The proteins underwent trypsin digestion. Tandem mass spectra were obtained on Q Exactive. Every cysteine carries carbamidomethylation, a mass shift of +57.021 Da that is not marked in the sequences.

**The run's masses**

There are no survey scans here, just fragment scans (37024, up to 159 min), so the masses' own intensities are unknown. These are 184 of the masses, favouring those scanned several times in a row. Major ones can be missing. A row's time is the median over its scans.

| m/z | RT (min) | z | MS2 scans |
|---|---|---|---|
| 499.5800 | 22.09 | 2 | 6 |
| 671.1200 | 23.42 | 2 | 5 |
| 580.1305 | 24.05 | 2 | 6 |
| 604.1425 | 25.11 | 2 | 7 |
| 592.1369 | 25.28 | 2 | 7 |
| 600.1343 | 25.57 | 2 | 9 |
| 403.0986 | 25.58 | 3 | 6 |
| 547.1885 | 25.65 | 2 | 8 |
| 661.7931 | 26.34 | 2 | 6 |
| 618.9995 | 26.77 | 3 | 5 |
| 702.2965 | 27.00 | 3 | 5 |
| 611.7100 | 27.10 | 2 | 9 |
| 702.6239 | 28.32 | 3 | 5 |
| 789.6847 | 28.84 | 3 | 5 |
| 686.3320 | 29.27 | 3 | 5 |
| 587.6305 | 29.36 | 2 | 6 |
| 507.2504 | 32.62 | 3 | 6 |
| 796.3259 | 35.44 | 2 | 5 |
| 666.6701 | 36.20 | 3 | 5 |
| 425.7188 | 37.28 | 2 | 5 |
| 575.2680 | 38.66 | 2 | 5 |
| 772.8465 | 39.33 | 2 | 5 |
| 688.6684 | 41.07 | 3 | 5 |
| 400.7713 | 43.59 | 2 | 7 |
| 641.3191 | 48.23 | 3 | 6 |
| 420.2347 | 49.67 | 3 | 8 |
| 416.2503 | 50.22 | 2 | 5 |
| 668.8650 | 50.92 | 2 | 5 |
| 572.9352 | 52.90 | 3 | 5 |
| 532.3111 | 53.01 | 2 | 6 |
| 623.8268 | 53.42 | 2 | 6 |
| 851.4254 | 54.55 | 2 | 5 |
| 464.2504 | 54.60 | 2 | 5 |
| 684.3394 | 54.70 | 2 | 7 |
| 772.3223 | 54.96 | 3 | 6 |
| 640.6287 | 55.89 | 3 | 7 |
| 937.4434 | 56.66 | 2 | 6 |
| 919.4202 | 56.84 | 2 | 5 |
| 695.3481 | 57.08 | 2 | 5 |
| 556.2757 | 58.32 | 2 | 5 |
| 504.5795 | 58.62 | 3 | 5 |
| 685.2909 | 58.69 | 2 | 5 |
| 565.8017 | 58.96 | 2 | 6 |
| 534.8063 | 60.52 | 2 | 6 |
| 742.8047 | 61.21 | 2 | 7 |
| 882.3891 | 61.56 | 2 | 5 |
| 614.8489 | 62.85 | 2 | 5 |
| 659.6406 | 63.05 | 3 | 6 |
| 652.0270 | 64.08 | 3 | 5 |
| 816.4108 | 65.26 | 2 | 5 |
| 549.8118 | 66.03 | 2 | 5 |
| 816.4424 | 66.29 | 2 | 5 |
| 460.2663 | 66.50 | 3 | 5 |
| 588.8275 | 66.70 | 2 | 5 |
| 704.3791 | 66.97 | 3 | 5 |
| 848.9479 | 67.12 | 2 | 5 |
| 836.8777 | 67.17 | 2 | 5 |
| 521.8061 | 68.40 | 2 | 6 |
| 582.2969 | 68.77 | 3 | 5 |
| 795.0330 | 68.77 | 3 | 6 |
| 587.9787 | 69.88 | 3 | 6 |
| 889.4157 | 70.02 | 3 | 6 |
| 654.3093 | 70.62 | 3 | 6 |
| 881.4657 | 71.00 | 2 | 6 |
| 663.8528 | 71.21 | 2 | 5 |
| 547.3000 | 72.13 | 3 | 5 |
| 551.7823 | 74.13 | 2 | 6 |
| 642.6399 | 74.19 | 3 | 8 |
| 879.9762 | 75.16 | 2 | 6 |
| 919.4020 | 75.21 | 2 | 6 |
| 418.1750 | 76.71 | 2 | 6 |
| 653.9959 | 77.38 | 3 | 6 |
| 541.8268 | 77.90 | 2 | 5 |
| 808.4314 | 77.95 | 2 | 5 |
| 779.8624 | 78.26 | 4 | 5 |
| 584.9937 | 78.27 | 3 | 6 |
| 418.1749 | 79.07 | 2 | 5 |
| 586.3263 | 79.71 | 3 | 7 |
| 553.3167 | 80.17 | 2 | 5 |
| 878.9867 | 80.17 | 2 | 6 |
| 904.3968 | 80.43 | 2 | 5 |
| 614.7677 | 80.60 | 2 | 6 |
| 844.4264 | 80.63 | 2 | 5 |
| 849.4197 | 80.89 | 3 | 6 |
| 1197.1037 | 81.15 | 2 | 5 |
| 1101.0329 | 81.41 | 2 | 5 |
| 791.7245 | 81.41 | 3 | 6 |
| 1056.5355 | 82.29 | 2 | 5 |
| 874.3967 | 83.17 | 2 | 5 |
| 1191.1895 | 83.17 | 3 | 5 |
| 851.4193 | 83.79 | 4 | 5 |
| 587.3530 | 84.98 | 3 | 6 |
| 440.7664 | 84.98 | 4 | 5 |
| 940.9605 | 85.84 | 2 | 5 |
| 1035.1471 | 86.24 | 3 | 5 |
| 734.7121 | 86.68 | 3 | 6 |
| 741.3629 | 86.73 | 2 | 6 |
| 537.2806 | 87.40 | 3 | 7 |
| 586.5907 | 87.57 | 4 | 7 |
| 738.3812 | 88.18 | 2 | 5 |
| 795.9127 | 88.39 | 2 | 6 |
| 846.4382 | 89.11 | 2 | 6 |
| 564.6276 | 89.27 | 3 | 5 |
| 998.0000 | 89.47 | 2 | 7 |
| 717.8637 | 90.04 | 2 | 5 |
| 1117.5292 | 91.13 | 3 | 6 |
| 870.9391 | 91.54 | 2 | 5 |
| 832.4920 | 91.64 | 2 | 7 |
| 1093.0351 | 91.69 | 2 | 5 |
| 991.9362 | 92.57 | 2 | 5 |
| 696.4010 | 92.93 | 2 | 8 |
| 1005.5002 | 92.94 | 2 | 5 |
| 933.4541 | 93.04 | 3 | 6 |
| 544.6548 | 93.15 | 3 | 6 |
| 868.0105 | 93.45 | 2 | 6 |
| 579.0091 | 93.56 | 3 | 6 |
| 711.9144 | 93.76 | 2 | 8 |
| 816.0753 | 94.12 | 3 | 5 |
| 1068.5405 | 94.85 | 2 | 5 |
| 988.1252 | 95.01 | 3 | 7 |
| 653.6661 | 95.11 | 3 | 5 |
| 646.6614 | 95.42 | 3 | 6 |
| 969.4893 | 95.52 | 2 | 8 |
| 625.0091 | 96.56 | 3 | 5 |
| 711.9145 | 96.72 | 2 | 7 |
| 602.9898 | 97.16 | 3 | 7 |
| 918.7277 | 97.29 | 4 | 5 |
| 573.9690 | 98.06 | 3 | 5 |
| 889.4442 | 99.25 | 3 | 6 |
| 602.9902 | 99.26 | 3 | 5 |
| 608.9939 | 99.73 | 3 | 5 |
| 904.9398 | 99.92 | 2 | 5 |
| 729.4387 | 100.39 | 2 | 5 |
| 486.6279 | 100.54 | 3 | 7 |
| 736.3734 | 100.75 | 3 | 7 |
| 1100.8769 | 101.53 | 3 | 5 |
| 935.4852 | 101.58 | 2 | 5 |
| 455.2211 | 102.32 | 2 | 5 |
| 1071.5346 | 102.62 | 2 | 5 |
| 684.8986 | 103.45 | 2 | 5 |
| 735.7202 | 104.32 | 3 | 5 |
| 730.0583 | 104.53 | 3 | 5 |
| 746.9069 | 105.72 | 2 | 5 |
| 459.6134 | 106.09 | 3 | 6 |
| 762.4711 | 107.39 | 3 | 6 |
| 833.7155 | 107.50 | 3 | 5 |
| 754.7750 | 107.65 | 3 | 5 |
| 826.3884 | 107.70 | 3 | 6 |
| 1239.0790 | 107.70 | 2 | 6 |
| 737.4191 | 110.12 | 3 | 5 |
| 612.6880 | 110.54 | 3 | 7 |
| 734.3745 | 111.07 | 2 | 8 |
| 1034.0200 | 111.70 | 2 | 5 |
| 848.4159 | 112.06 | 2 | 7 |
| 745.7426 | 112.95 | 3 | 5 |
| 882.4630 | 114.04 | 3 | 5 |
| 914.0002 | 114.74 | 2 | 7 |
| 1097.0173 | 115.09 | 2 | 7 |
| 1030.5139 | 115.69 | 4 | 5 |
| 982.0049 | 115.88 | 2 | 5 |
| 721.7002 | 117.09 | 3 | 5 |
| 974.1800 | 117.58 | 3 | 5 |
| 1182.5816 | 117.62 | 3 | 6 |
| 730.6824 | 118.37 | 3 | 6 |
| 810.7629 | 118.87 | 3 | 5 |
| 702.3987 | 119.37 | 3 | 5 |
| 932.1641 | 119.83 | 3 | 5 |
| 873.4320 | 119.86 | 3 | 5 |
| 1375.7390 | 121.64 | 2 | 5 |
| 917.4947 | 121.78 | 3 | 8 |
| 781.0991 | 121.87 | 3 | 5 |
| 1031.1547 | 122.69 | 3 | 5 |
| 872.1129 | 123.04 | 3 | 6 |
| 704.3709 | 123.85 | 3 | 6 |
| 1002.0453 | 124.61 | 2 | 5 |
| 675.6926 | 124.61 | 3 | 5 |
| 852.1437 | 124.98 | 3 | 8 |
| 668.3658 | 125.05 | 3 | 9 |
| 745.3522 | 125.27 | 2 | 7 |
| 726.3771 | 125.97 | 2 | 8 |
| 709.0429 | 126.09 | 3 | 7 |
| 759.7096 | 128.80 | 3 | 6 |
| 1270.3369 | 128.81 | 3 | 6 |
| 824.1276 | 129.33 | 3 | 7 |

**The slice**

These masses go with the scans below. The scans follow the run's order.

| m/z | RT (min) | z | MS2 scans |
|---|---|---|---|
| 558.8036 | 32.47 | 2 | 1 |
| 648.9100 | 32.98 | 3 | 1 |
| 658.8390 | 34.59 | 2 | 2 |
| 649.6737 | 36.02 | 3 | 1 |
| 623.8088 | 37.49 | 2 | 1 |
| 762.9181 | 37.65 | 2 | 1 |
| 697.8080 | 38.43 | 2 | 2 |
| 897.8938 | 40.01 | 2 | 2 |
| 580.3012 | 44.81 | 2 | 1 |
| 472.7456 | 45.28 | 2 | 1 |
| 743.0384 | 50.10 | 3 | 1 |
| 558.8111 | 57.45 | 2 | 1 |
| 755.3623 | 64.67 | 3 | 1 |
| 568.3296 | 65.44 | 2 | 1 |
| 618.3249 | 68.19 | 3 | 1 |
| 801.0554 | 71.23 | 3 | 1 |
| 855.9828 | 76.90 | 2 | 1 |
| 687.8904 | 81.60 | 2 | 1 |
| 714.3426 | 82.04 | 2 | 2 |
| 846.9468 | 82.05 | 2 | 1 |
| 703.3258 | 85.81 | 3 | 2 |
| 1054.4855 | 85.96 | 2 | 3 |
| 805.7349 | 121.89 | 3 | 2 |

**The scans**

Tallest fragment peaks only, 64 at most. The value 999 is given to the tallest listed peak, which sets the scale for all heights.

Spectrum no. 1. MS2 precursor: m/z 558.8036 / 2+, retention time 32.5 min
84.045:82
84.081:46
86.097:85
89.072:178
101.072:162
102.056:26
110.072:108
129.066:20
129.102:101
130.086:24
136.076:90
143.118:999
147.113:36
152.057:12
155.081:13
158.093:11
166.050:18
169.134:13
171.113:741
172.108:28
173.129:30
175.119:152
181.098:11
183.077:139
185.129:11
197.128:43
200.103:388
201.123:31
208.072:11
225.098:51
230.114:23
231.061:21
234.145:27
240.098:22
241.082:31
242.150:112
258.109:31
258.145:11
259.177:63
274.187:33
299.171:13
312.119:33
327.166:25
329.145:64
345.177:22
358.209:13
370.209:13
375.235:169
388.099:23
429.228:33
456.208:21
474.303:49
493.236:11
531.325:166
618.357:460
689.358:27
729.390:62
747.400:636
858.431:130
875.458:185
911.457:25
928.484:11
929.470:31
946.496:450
Peptide matches:
- AVAQESGVTVR | confident, 99%
Peak assignments: [(84.045, "immonium E-H2O"), (101.072, "immonium Q"), (102.056, "immonium E"), (143.118, "a2"), (158.093, "y1-NH3"), (171.113, "b2"), (172.108, "int. AQ-CO"), (173.129, "int. VT-CO"), (175.119, "y1"), (200.103, "int. AQ"), (201.123, "int. VT"), (230.114, "int. QE-CO"), (240.098, "int. QE-H2O"), (242.150, "b3"), (258.109, "int. QE"), (258.145, "int. GVT"), (274.187, "y2"), (299.171, "int. VAQ"), (329.145, "int. AQE"), (345.177, "int. SGVT"), (358.209, "y3-NH3"), (370.209, "b4"), (375.235, "y3"), (429.228, "y8-H2O++"), (474.303, "y4"), (531.325, "y5"), (618.357, "y6"), (729.390, "y7-H2O"), (747.400, "y7"), (858.431, "y8-NH3"), (875.458, "y8"), (928.484, "y9-H2O"), (929.470, "y9-NH3"), (946.496, "y9")]

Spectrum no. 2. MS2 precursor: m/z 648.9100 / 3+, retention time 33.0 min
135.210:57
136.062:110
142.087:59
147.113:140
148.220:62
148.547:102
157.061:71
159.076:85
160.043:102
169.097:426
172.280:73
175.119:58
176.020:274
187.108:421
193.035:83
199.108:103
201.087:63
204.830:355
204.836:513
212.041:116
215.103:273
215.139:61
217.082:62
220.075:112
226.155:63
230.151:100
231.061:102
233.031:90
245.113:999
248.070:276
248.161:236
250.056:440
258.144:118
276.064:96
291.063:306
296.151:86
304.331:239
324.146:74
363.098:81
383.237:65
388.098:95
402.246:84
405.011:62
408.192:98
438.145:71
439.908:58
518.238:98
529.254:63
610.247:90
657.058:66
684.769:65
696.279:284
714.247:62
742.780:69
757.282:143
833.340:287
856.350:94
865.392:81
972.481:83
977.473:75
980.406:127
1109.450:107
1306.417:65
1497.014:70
Peptide matches:
- VDCSDGSDEFHCQCTK | confident, 99%
Peak assignments: [(147.113, "y1"), (187.108, "a2"), (215.103, "b2"), (230.151, "y2-H2O"), (248.161, "y2"), (363.098, "int. DCS"), (408.192, "y3"), (518.238, "y4-H2O"), (684.769, "y11++"), (696.279, "y5"), (833.340, "y6"), (980.406, "y7"), (1109.450, "y8")]

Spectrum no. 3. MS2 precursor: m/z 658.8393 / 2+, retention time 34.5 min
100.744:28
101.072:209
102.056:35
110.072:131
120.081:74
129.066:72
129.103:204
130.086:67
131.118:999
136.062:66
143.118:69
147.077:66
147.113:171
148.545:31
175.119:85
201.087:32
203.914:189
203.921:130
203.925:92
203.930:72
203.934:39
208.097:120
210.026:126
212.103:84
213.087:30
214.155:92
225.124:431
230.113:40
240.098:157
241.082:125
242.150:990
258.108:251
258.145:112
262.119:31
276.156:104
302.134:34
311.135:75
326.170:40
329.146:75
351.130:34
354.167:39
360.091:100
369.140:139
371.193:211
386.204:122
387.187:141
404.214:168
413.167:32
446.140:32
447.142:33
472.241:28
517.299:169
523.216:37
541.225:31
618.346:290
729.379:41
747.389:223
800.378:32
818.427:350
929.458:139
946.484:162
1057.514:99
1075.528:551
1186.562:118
Peptide matches:
- LQEQAETLQEK | confident, 99%
Peak assignments: [(101.072, "immonium Q"), (102.056, "immonium E"), (129.103, "y1-H2O"), (130.086, "y1-NH3"), (147.113, "y1"), (201.087, "int. AE"), (214.155, "a2"), (225.124, "b2-NH3"), (230.113, "int. QE-CO"), (240.098, "int. QE-H2O"), (242.150, "b2"), (258.108, "int. QE"), (258.145, "y2-H2O"), (276.156, "y2"), (302.134, "int. AET"), (311.135, "int. EQA-H2O"), (329.146, "int. EQA"), (354.167, "b3-NH3"), (371.193, "b3"), (386.204, "y3-H2O"), (387.187, "y3-NH3"), (404.214, "y3"), (472.241, "int. ETLQ"), (517.299, "y4"), (618.346, "y5"), (729.379, "y6-H2O"), (747.389, "y6"), (800.378, "b7"), (818.427, "y7"), (929.458, "y8-NH3"), (946.484, "y8"), (1057.514, "y9-H2O"), (1075.528, "y9"), (1186.562, "y10-NH3")]

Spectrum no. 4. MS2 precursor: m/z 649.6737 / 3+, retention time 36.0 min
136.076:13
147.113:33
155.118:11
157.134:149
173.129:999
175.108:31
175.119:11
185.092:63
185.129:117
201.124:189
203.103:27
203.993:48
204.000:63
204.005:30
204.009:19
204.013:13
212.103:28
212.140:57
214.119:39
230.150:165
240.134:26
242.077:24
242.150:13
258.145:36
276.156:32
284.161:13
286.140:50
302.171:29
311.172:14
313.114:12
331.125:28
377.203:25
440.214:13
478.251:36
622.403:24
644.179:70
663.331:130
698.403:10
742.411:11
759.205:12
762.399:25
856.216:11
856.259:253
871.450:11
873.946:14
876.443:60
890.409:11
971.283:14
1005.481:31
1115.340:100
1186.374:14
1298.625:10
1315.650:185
Peptide matches:
- TVTTTKPNVENVGQTTEK | confident, 99%
Peak assignments: [(147.113, "y1"), (173.129, "a2"), (175.108, "int. TT-CO"), (185.092, "int. TT-H2O"), (201.124, "b2"), (203.103, "int. TT"), (212.103, "int. PN"), (212.140, "int. TK-H2O"), (214.119, "int. NV"), (230.150, "int. TK"), (258.145, "y2-H2O"), (276.156, "y2"), (284.161, "b3-H2O"), (302.171, "b3"), (311.172, "int. PNV"), (377.203, "y3"), (440.214, "int. PNVE"), (478.251, "y4"), (663.331, "y6"), (762.399, "y7"), (873.946, "y16++"), (876.443, "y8"), (1005.481, "y9"), (1298.625, "y12-NH3"), (1315.650, "y12")]

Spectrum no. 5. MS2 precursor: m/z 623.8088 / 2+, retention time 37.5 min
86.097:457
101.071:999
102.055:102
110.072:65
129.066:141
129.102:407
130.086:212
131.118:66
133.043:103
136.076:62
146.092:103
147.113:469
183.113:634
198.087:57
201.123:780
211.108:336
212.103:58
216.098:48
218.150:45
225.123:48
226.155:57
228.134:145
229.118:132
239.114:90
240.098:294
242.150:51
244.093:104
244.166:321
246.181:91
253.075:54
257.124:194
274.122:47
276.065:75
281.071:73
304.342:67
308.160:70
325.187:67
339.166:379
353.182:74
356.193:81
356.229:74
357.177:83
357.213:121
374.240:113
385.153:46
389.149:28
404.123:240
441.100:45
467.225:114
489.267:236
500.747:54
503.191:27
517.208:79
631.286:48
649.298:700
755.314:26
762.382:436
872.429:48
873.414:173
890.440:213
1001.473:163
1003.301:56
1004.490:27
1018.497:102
Peptide matches:
- EVQQICDQVK | confident, 99%
Peak assignments: [(86.097, "immonium L/I"), (101.071, "immonium Q"), (102.055, "a1"), (129.102, "y1-H2O"), (130.086, "y1-NH3"), (133.043, "immonium C(cam)"), (147.113, "y1"), (201.123, "a2"), (211.108, "b2-H2O"), (216.098, "int. DQ-CO"), (228.134, "int. VQ"), (229.118, "b2"), (242.150, "int. QI"), (244.093, "int. DQ"), (246.181, "y2"), (257.124, "int. QQ"), (274.122, "int. IC"), (276.065, "int. CD"), (339.166, "b3-H2O"), (356.193, "int. VQQ"), (356.229, "y3-H2O"), (357.177, "b3"), (357.213, "y3-NH3"), (374.240, "y3"), (389.149, "int. ICD"), (404.123, "int. CDQ"), (467.225, "b4-H2O"), (489.267, "y4"), (500.747, "y8-H2O++"), (503.191, "int. CDQV"), (517.208, "int. QICD"), (631.286, "y5-H2O"), (649.298, "y5"), (762.382, "y6"), (872.429, "y7-H2O"), (873.414, "y7-NH3"), (890.440, "y7"), (1001.473, "y8-NH3"), (1018.497, "y8")]

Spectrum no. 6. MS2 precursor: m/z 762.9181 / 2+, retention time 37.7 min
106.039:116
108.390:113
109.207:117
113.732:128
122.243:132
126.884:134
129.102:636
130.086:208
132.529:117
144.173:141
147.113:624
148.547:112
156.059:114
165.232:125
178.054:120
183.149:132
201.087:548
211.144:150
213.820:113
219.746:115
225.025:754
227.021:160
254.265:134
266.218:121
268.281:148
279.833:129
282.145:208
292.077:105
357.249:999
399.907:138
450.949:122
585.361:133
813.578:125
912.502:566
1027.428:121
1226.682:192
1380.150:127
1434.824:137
Peptide matches:
- EAVGQKPETVEPIK | probable, 90%
Peak assignments: [(129.102, "y1-H2O"), (130.086, "y1-NH3"), (147.113, "y1"), (201.087, "b2"), (282.145, "b3-H2O"), (357.249, "y3"), (585.361, "y5"), (912.502, "y8")]

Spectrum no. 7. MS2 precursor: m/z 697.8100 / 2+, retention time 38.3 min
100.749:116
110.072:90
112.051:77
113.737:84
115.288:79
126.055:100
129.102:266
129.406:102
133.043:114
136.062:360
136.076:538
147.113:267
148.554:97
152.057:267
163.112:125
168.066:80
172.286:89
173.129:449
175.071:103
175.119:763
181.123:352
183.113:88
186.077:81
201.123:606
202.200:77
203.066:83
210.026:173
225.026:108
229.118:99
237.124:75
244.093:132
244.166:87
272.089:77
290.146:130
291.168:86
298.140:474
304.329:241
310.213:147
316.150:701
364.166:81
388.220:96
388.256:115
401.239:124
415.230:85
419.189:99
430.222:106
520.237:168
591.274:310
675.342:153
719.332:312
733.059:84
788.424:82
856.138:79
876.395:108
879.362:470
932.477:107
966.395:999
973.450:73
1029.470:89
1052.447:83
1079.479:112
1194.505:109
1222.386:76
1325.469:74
Peptide matches:
- LSDLSCQATEDR | probable, 90%
Peak assignments: [(133.043, "immonium C(cam)"), (173.129, "a2"), (175.071, "int. SD-CO"), (175.119, "y1"), (183.113, "b2-H2O"), (201.123, "b2"), (203.066, "int. SD"), (229.118, "int. DL"), (290.146, "y2"), (298.140, "b3-H2O"), (316.150, "b3"), (419.189, "y3"), (520.237, "y4"), (591.274, "y5"), (719.332, "y6"), (879.362, "y7"), (966.395, "y8"), (1079.479, "y9"), (1194.505, "y10")]

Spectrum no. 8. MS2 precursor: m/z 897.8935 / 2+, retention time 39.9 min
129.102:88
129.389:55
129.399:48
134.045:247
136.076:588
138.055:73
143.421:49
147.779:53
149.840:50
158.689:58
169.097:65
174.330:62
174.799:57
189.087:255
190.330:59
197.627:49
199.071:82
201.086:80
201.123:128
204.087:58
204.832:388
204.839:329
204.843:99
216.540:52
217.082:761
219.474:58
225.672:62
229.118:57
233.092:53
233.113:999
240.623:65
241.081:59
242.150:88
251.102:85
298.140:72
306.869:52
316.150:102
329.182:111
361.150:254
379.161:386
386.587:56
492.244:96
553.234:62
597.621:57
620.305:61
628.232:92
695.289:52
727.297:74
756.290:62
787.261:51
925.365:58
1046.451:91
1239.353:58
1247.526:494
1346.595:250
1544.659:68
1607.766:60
Peptide matches:
- YSQLQSSHDSNVSEVD | confident, 99%
Peak assignments: [(134.045, "y1"), (136.076, "immonium Y"), (189.087, "int. SE-CO"), (199.071, "int. SE-H2O"), (201.123, "int. EV-CO"), (217.082, "int. SE"), (229.118, "int. EV"), (233.092, "b2-H2O"), (233.113, "y2"), (242.150, "int. QL"), (251.102, "b2"), (298.140, "int. VSE-H2O"), (316.150, "int. VSE"), (329.182, "int. SQL"), (361.150, "b3-H2O"), (379.161, "b3"), (492.244, "b4"), (620.305, "b5"), (1046.451, "b9"), (1247.526, "b11"), (1346.595, "b12")]

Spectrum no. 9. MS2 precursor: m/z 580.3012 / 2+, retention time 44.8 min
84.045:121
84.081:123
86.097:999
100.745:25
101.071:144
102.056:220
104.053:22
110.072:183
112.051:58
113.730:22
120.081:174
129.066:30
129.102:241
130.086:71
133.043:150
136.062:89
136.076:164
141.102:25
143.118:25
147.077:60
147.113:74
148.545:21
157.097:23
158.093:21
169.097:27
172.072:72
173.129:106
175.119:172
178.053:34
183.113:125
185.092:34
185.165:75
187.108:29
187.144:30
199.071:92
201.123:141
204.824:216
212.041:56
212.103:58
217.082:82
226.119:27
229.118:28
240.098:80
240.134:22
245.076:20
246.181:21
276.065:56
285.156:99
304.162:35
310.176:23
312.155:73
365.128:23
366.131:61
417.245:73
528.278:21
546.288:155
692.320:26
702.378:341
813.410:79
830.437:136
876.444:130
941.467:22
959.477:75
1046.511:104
Peptide matches:
- LSEQGVELER | confident, 99%
Peak assignments: [(84.045, "immonium E-H2O"), (86.097, "immonium L/I"), (101.071, "immonium Q"), (102.056, "immonium E"), (129.102, "int. GV-CO"), (157.097, "int. GV"), (158.093, "y1-NH3"), (173.129, "a2"), (175.119, "y1"), (183.113, "b2-H2O"), (199.071, "int. SE-H2O"), (201.123, "b2"), (217.082, "int. SE"), (229.118, "int. VE"), (285.156, "int. QGV"), (304.162, "y2"), (312.155, "b3-H2O"), (417.245, "y3"), (528.278, "y4-H2O"), (546.288, "y4"), (702.378, "y6"), (813.410, "y7-NH3"), (830.437, "y7"), (941.467, "y8-H2O"), (959.477, "y8"), (1046.511, "y9")]

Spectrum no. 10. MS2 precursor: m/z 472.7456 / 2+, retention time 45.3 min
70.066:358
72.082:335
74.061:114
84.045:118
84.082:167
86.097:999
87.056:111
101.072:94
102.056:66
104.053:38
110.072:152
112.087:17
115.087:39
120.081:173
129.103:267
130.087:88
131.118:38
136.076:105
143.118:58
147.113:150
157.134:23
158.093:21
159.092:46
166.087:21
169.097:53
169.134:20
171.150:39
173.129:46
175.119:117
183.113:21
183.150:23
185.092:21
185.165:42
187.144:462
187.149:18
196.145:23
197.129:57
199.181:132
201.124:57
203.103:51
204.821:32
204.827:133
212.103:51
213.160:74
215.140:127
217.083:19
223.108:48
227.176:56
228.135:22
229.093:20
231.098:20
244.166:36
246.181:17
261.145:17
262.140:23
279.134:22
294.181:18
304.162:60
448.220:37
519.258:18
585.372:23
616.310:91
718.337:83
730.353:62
Peptide matches:
- TLNPAWDK | probable, 95%
Peak assignments: [(70.066, "immonium P"), (74.061, "a1"), (84.082, "immonium K-NH3"), (86.097, "immonium L/I"), (87.056, "immonium N"), (129.103, "y1-H2O"), (130.087, "y1-NH3"), (147.113, "y1"), (159.092, "immonium W"), (169.097, "int. PA"), (187.144, "a2"), (197.129, "b2-H2O"), (212.103, "int. NP"), (215.140, "b2"), (228.135, "int. LN"), (262.140, "y2"), (448.220, "y3"), (519.258, "y4"), (616.310, "y5"), (730.353, "y6")]

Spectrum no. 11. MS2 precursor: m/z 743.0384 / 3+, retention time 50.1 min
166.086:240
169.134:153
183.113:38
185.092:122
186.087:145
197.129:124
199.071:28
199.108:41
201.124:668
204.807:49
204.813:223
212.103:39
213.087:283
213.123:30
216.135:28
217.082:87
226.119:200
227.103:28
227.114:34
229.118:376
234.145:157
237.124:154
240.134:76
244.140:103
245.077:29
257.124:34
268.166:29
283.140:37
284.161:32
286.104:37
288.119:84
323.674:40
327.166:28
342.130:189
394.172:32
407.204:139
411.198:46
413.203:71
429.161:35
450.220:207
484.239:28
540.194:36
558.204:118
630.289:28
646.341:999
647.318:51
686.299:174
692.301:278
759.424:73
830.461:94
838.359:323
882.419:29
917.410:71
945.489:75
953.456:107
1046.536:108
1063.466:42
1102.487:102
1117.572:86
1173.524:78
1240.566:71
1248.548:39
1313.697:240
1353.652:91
Peptide matches:
- VEPDESEKPVATDALPVSESK | confident, 99%
Peak assignments: [(169.134, "int. PV-CO"), (185.092, "int. PD-CO"), (197.129, "int. PV"), (199.071, "int. ES-H2O"), (199.108, "int. EP-CO"), (201.124, "a2"), (213.087, "int. PD"), (216.135, "y2-H2O"), (217.082, "int. ES"), (227.103, "int. EP"), (229.118, "b2"), (234.145, "y2"), (245.077, "int. DE"), (268.166, "int. PVA"), (284.161, "int. PVS"), (288.119, "int. ATD"), (323.674, "y6++"), (342.130, "int. EPD"), (413.203, "int. PVSE"), (429.161, "int. PDES"), (450.220, "y4"), (484.239, "int. PVATD"), (558.204, "int. PDESE"), (646.341, "y6"), (686.299, "int. PDESEK"), (759.424, "y7"), (830.461, "y8"), (945.489, "y9"), (1046.536, "y10"), (1117.572, "y11"), (1313.697, "y13")]

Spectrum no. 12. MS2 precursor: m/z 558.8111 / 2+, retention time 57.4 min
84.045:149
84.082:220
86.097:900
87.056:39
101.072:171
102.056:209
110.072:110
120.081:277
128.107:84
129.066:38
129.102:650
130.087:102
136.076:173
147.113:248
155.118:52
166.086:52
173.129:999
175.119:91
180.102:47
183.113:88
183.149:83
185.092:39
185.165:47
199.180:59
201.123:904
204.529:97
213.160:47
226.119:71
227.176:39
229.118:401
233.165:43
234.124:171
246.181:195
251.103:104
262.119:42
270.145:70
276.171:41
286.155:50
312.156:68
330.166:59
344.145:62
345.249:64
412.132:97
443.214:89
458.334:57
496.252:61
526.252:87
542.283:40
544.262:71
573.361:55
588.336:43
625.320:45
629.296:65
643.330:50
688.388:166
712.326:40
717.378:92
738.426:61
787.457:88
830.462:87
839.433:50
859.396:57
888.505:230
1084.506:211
Peptide matches:
- VETVDDLVVK | confident, 99%
Peak assignments: [(84.045, "immonium E-H2O"), (84.082, "immonium K-NH3"), (86.097, "immonium L/I"), (102.056, "immonium E"), (129.102, "y1-H2O"), (130.087, "y1-NH3"), (147.113, "y1"), (201.123, "a2"), (229.118, "b2"), (246.181, "y2"), (312.156, "b3-H2O"), (330.166, "b3"), (344.145, "int. DDL"), (345.249, "y3"), (443.214, "int. VDDL"), (458.334, "y4"), (526.252, "b5-H2O"), (544.262, "b5"), (573.361, "y5"), (688.388, "y6"), (787.457, "y7"), (888.505, "y8")]

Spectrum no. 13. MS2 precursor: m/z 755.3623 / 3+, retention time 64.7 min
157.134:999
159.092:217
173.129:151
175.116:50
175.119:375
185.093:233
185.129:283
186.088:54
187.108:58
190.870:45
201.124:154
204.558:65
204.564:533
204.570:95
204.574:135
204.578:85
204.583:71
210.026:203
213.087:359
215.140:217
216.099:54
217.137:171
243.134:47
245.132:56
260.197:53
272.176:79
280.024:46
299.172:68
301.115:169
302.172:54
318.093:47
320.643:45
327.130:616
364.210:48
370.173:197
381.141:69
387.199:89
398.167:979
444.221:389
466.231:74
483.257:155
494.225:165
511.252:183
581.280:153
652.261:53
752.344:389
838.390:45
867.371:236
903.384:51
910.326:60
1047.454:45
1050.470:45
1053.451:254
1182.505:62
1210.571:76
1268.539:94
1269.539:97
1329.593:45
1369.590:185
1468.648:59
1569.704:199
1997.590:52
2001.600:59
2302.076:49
Peptide matches:
- AIPDNAITVTSQWDGNHGPDR | confident, 99%
Peak assignments: [(157.134, "a2"), (159.092, "immonium W"), (173.129, "int. TV-CO"), (175.119, "y1"), (185.093, "int. PD-CO"), (185.129, "b2"), (186.088, "int. NA"), (201.124, "int. TV"), (213.087, "int. PD"), (215.140, "int. IT"), (216.099, "int. SQ"), (299.172, "int. NAI"), (301.115, "int. DNA"), (302.172, "int. TVT"), (327.130, "int. PDN"), (370.173, "y3-NH3"), (387.199, "y3"), (398.167, "int. PDNA"), (444.221, "y4"), (483.257, "a5"), (494.225, "b5-NH3"), (511.252, "b5"), (581.280, "y5"), (752.344, "y7"), (867.371, "y8"), (1053.451, "y9"), (1268.539, "y11"), (1269.539, "y11 13C"), (1369.590, "y12"), (1468.648, "y13"), (1569.704, "y14")]

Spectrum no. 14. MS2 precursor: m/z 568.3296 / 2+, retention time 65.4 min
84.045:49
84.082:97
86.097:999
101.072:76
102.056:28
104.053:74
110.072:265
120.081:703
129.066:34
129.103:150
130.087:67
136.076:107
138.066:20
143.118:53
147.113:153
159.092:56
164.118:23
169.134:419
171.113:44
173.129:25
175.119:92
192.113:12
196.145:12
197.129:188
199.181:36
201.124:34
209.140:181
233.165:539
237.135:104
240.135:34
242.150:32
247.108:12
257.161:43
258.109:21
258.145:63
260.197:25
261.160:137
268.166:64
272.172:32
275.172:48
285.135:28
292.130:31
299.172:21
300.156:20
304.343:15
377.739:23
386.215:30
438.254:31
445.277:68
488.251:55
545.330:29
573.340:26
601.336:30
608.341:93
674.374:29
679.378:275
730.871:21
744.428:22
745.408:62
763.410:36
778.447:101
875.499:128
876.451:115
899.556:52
Peptide matches:
- FLPVAYGIQK | confident, 98%
Peak assignments: [(84.045, "immonium Q-NH3"), (84.082, "immonium K-NH3"), (86.097, "immonium L/I"), (101.072, "immonium Q"), (120.081, "immonium F"), (129.103, "y1-H2O"), (130.087, "y1-NH3"), (136.076, "immonium Y"), (143.118, "int. VA-CO"), (147.113, "y1"), (169.134, "int. PV-CO"), (171.113, "int. VA"), (197.129, "int. PV"), (233.165, "a2"), (242.150, "int. IQ"), (257.161, "y2-H2O"), (258.145, "y2-NH3"), (261.160, "b2"), (268.166, "int. PVA"), (275.172, "y2"), (292.130, "int. AYG"), (299.172, "int. GIQ"), (438.254, "y8++"), (445.277, "y4"), (488.251, "int. PVAYG"), (601.336, "int. PVAYGI"), (608.341, "y5"), (679.378, "y6"), (778.447, "y7"), (875.499, "y8")]

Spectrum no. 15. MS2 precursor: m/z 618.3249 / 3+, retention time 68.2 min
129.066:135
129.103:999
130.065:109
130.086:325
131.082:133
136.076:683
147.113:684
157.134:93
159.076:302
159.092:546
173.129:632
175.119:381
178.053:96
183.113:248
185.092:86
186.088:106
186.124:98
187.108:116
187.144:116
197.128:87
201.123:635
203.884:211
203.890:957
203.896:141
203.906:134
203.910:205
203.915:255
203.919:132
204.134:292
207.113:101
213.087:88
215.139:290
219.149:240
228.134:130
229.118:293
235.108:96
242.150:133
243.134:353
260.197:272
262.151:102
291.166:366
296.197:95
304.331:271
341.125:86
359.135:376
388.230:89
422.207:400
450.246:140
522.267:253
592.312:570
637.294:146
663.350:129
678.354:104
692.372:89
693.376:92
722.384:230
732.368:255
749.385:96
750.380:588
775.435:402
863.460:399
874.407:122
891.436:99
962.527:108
Peptide matches:
- EVGHVDILVNNAGIMSGK | confident, 99%
Peak assignments: [(129.103, "y1-H2O"), (130.086, "y1-NH3"), (147.113, "y1"), (186.124, "y2-H2O"), (187.108, "y2-NH3"), (201.123, "a2"), (204.134, "y2"), (229.118, "b2"), (242.150, "int. AGI"), (291.166, "y3"), (422.207, "y4"), (522.267, "b5"), (592.312, "y6"), (637.294, "b6"), (663.350, "y7"), (722.384, "a7"), (732.368, "b7-H2O"), (750.380, "b7"), (863.460, "b8"), (874.407, "y9-NH3"), (891.436, "y9"), (962.527, "b9")]

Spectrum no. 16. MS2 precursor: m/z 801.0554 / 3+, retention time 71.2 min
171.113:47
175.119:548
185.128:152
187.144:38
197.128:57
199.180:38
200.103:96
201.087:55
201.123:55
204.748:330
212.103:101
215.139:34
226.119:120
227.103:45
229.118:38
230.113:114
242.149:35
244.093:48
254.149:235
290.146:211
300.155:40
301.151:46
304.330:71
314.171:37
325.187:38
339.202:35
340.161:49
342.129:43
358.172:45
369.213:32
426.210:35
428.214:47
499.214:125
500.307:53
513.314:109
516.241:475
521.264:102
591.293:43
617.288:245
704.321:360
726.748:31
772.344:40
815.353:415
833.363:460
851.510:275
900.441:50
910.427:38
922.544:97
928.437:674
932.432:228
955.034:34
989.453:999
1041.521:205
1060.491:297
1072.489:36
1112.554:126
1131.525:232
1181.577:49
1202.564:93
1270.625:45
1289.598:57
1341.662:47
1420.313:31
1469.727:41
Peptide matches:
- ERAEEEALLASAAAGVESTPEDR | confident, 99%
Peak assignments: [(175.119, "y1"), (185.128, "int. AL"), (200.103, "int. AAG"), (201.087, "int. AE"), (201.123, "int. VE-CO"), (212.103, "int. ASA-H2O"), (227.103, "int. PE"), (229.118, "int. VE"), (230.113, "int. ASA"), (290.146, "y2"), (301.151, "int. ASAA"), (314.171, "int. EAL"), (340.161, "b3-NH3"), (342.129, "int. PED"), (499.214, "y4-NH3"), (516.241, "y4"), (521.264, "b9++"), (591.293, "b11-H2O++"), (617.288, "y5"), (704.321, "y6"), (815.353, "b7"), (833.363, "y7"), (900.441, "a8"), (910.427, "b8-H2O"), (928.437, "b8"), (932.432, "y8"), (989.453, "y9"), (1041.521, "b9"), (1060.491, "y10"), (1112.554, "b10"), (1131.525, "y11"), (1181.577, "b11-H2O"), (1202.564, "y12"), (1270.625, "b12"), (1289.598, "y13"), (1341.662, "b13"), (1469.727, "b15")]

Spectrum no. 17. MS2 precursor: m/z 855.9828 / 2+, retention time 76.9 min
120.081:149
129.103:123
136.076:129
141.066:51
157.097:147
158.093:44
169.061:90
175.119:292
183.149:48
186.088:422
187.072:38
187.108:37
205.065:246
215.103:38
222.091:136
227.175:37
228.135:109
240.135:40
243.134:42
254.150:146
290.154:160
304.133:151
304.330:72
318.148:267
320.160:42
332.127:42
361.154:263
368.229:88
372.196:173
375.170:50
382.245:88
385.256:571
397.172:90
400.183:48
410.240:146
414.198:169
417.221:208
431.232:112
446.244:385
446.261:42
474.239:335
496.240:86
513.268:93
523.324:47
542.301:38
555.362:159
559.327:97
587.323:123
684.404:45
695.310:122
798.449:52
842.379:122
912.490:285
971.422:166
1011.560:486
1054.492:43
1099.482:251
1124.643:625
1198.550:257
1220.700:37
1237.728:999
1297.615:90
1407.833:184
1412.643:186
Peptide matches:
- GVM(+15.99)GIIIVNNEGIPIR | confident, 99%
Peak assignments: [(129.103, "a2"), (157.097, "b2"), (158.093, "y1-NH3"), (169.061, "int. EG-H2O"), (175.119, "y1"), (187.072, "int. EG"), (205.065, "int. M(+15.99)G"), (227.175, "int. II"), (240.135, "b3-CH4SO"), (304.133, "b3"), (318.148, "int. M(+15.99)GI"), (361.154, "b4"), (368.229, "y3-NH3"), (385.256, "y3"), (410.240, "b5-CH4SO"), (414.198, "int. NEGI"), (431.232, "int. M(+15.99)GII"), (446.244, "a5"), (474.239, "b5"), (523.324, "b6-CH4SO"), (555.362, "y5"), (559.327, "a6"), (587.323, "b6"), (684.404, "y6"), (798.449, "y7"), (912.490, "y8"), (1011.560, "y9"), (1124.643, "y10"), (1220.700, "y11-NH3"), (1237.728, "y11"), (1407.833, "y13")]

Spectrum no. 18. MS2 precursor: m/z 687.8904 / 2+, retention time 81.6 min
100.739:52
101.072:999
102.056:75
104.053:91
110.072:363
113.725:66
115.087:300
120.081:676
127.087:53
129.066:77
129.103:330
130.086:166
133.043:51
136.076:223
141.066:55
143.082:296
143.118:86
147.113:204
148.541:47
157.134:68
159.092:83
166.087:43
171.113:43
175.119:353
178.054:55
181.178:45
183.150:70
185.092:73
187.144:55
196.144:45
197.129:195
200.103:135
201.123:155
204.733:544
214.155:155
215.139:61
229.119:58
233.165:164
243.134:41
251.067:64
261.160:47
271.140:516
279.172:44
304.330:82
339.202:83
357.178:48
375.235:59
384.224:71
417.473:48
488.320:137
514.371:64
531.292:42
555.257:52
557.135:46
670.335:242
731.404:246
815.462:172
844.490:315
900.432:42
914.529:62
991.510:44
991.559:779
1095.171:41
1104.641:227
Peptide matches:
- AAQIFINELSLR | confident, 99%
Peak assignments: [(101.072, "immonium Q"), (102.056, "immonium E"), (115.087, "a2"), (120.081, "immonium F"), (143.082, "b2"), (175.119, "y1"), (271.140, "b3"), (357.178, "int. INE"), (375.235, "y3"), (384.224, "b4"), (488.320, "y4"), (531.292, "b5"), (731.404, "y6"), (844.490, "y7"), (991.559, "y8"), (1104.641, "y9")]

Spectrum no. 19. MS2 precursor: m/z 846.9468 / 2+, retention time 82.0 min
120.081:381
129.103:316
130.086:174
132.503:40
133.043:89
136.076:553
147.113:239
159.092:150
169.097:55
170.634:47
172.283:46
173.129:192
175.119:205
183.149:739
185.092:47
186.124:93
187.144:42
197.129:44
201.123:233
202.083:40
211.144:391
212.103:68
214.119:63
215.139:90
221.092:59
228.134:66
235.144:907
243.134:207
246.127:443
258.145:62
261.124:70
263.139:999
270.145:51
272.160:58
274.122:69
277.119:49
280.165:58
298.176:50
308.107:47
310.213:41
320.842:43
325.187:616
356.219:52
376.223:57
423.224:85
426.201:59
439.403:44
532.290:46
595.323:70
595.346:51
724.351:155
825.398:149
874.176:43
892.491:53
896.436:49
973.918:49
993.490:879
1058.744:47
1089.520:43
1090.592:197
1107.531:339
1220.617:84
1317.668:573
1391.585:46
Peptide matches:
- VYLPINPATSDVFEK | confident, 99%
Peak assignments: [(120.081, "immonium F"), (129.103, "y1-H2O"), (130.086, "y1-NH3"), (136.076, "immonium Y"), (147.113, "y1"), (169.097, "int. PA"), (183.149, "int. LP-CO"), (211.144, "int. LP"), (212.103, "int. NP"), (228.134, "int. IN"), (235.144, "a2"), (258.145, "y2-H2O"), (263.139, "b2"), (270.145, "int. PAT"), (277.119, "int. FE"), (325.187, "int. PIN"), (376.223, "b3"), (423.224, "y3"), (724.351, "y6"), (825.398, "y7"), (896.436, "y8"), (993.490, "y9"), (1089.520, "y10-H2O"), (1107.531, "y10"), (1220.617, "y11"), (1317.668, "y12")]

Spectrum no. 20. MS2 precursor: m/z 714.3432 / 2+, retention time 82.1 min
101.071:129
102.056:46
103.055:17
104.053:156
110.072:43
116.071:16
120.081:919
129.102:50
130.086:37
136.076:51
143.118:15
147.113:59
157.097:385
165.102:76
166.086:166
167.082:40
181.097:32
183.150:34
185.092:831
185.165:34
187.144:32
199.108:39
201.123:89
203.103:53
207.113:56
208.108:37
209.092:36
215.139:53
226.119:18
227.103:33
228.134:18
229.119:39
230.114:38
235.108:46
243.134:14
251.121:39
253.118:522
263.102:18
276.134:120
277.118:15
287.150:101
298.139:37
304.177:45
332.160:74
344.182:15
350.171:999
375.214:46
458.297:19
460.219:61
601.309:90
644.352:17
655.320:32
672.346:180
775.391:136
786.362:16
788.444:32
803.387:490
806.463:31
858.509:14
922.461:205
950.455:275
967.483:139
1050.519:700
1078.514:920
Peptide matches:
- FRAPEAMFQPSF | confident, 99%
Peak assignments: [(101.071, "immonium Q"), (102.056, "immonium E"), (104.053, "immonium M"), (120.081, "immonium F"), (157.097, "int. PS-CO"), (166.086, "y1"), (167.082, "int. PS-H2O"), (185.092, "int. PS"), (199.108, "int. PE-CO"), (209.092, "int. PE-H2O"), (226.119, "int. QP"), (227.103, "int. PE"), (235.108, "y2-H2O"), (253.118, "y2"), (276.134, "int. FQ"), (287.150, "b2-NH3"), (298.139, "int. APE"), (304.177, "b2"), (332.160, "y3-H2O"), (350.171, "y3"), (375.214, "b3"), (460.219, "y4-H2O"), (601.309, "b5"), (644.352, "a6"), (655.320, "b6-NH3"), (672.346, "b6"), (775.391, "a7"), (786.362, "b7-NH3"), (803.387, "b7"), (922.461, "a8"), (950.455, "b8"), (1050.519, "a9"), (1078.514, "b9")]

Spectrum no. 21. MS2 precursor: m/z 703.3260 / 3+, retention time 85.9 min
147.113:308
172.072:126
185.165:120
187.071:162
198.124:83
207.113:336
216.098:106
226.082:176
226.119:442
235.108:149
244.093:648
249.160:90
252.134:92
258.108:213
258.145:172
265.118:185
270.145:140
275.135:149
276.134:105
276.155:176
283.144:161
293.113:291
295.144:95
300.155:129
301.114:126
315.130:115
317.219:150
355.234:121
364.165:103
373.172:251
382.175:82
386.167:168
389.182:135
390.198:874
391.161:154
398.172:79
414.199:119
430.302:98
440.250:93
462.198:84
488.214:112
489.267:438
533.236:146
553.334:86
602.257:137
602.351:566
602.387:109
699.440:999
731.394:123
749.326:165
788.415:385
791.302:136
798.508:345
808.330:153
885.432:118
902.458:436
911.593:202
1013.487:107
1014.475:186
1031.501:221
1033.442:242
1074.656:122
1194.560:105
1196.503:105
Peptide matches:
- AADQFFSFYENGELVNEK | confident, 99%
Peak assignments: [(147.113, "y1"), (258.108, "b3"), (258.145, "y2-H2O"), (276.155, "y2"), (300.155, "int. GEL"), (301.114, "int. ENG"), (315.130, "int. ADQ"), (364.165, "int. FFS-H2O"), (373.172, "y3-NH3"), (382.175, "int. FFS"), (386.167, "b4"), (390.198, "y3"), (391.161, "int. DQF"), (398.172, "int. SFY"), (414.199, "int. NGEL"), (462.198, "int. ADQF"), (489.267, "y4"), (533.236, "b5"), (602.351, "y5"), (731.394, "y6"), (749.326, "b7-H2O"), (788.415, "y7"), (885.432, "y8-NH3"), (902.458, "y8"), (1013.487, "y9-H2O"), (1014.475, "y9-NH3"), (1031.501, "y9"), (1194.560, "y10")]

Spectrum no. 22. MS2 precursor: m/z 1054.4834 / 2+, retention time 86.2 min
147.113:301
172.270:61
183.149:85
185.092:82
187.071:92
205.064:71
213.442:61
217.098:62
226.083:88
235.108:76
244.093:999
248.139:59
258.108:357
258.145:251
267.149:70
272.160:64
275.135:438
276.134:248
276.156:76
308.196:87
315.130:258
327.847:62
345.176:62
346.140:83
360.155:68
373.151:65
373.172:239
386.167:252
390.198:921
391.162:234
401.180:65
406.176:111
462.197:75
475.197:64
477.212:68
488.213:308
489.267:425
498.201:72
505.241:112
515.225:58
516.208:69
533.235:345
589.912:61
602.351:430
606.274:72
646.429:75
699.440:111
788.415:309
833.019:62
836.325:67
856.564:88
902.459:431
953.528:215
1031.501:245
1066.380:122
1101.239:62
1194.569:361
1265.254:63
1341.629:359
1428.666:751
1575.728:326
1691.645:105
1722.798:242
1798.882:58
Same neutral mass as scan 21, in a different charge state and at about the same time. The peaks in common include scan 21's y2, y3, y4, y5, y7, y8, y9 and y10.
Peptide matches:
- AADQFFSFYENGELVNEK | confident, 99%
Peak assignments: [(147.113, "y1"), (187.071, "int. AD"), (217.098, "int. FS-H2O"), (235.108, "int. FS"), (244.093, "int. DQ"), (248.139, "int. QF-CO"), (258.108, "b3"), (258.145, "y2-H2O"), (276.134, "int. QF"), (276.156, "y2"), (315.130, "int. ADQ"), (373.172, "y3-NH3"), (386.167, "b4"), (390.198, "y3"), (391.162, "int. DQF"), (462.197, "int. ADQF"), (489.267, "y4"), (505.241, "a5"), (515.225, "b5-H2O"), (516.208, "b5-NH3"), (533.235, "b5"), (602.351, "y5"), (788.415, "y7"), (902.459, "y8"), (1031.501, "y9"), (1194.569, "y10"), (1341.629, "y11"), (1428.666, "y12"), (1575.728, "y13"), (1722.798, "y14")]

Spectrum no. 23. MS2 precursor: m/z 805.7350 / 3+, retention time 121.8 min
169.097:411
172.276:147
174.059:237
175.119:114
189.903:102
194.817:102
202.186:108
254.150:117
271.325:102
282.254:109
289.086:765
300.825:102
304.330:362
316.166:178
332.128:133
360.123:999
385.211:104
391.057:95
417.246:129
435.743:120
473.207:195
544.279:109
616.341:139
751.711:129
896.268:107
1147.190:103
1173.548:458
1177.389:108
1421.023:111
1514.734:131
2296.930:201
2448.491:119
Peptide matches:
- (+42.01)-MDAILPAFIDIGEQDQAQEIR | probable, 90%
Peak assignments: [(169.097, "int. PA"), (174.059, "b1"), (175.119, "y1"), (289.086, "b2"), (316.166, "int. PAF"), (332.128, "a3"), (360.123, "b3"), (417.246, "y3"), (473.207, "b4"), (544.279, "int. PAFID"), (616.341, "y5"), (1173.548, "y10"), (1514.734, "y13")]

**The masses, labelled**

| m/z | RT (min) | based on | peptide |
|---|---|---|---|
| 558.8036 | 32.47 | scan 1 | AVAQESGVTVR |
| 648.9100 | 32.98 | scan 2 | VDCSDGSDEFHCQCTK |
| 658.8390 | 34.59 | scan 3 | LQEQAETLQEK |
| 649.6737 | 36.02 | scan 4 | TVTTTKPNVENVGQTTEK |
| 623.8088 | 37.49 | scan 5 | EVQQICDQVK |
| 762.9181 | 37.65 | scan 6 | EAVGQKPETVEPIK |
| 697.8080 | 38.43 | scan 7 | LSDLSCQATEDR |
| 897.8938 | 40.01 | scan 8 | YSQLQSSHDSNVSEVD |
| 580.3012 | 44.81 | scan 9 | LSEQGVELER |
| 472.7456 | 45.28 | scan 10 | TLNPAWDK |
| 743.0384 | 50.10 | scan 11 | VEPDESEKPVATDALPVSESK |
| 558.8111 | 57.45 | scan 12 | VETVDDLVVK |
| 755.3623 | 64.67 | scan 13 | AIPDNAITVTSQWDGNHGPDR |
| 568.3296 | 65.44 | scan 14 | FLPVAYGIQK |
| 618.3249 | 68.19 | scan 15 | EVGHVDILVNNAGIMSGK |
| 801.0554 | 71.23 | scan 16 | ERAEEEALLASAAAGVESTPEDR |
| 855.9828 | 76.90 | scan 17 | GVM(+15.99)GIIIVNNEGIPIR |
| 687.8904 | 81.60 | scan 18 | AAQIFINELSLR |
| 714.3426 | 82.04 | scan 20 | FRAPEAMFQPSF |
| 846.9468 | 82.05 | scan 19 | VYLPINPATSDVFEK |
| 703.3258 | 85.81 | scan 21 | AADQFFSFYENGELVNEK |
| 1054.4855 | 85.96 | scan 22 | AADQFFSFYENGELVNEK |
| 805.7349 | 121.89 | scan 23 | (+42.01)-MDAILPAFIDIGEQDQAQEIR |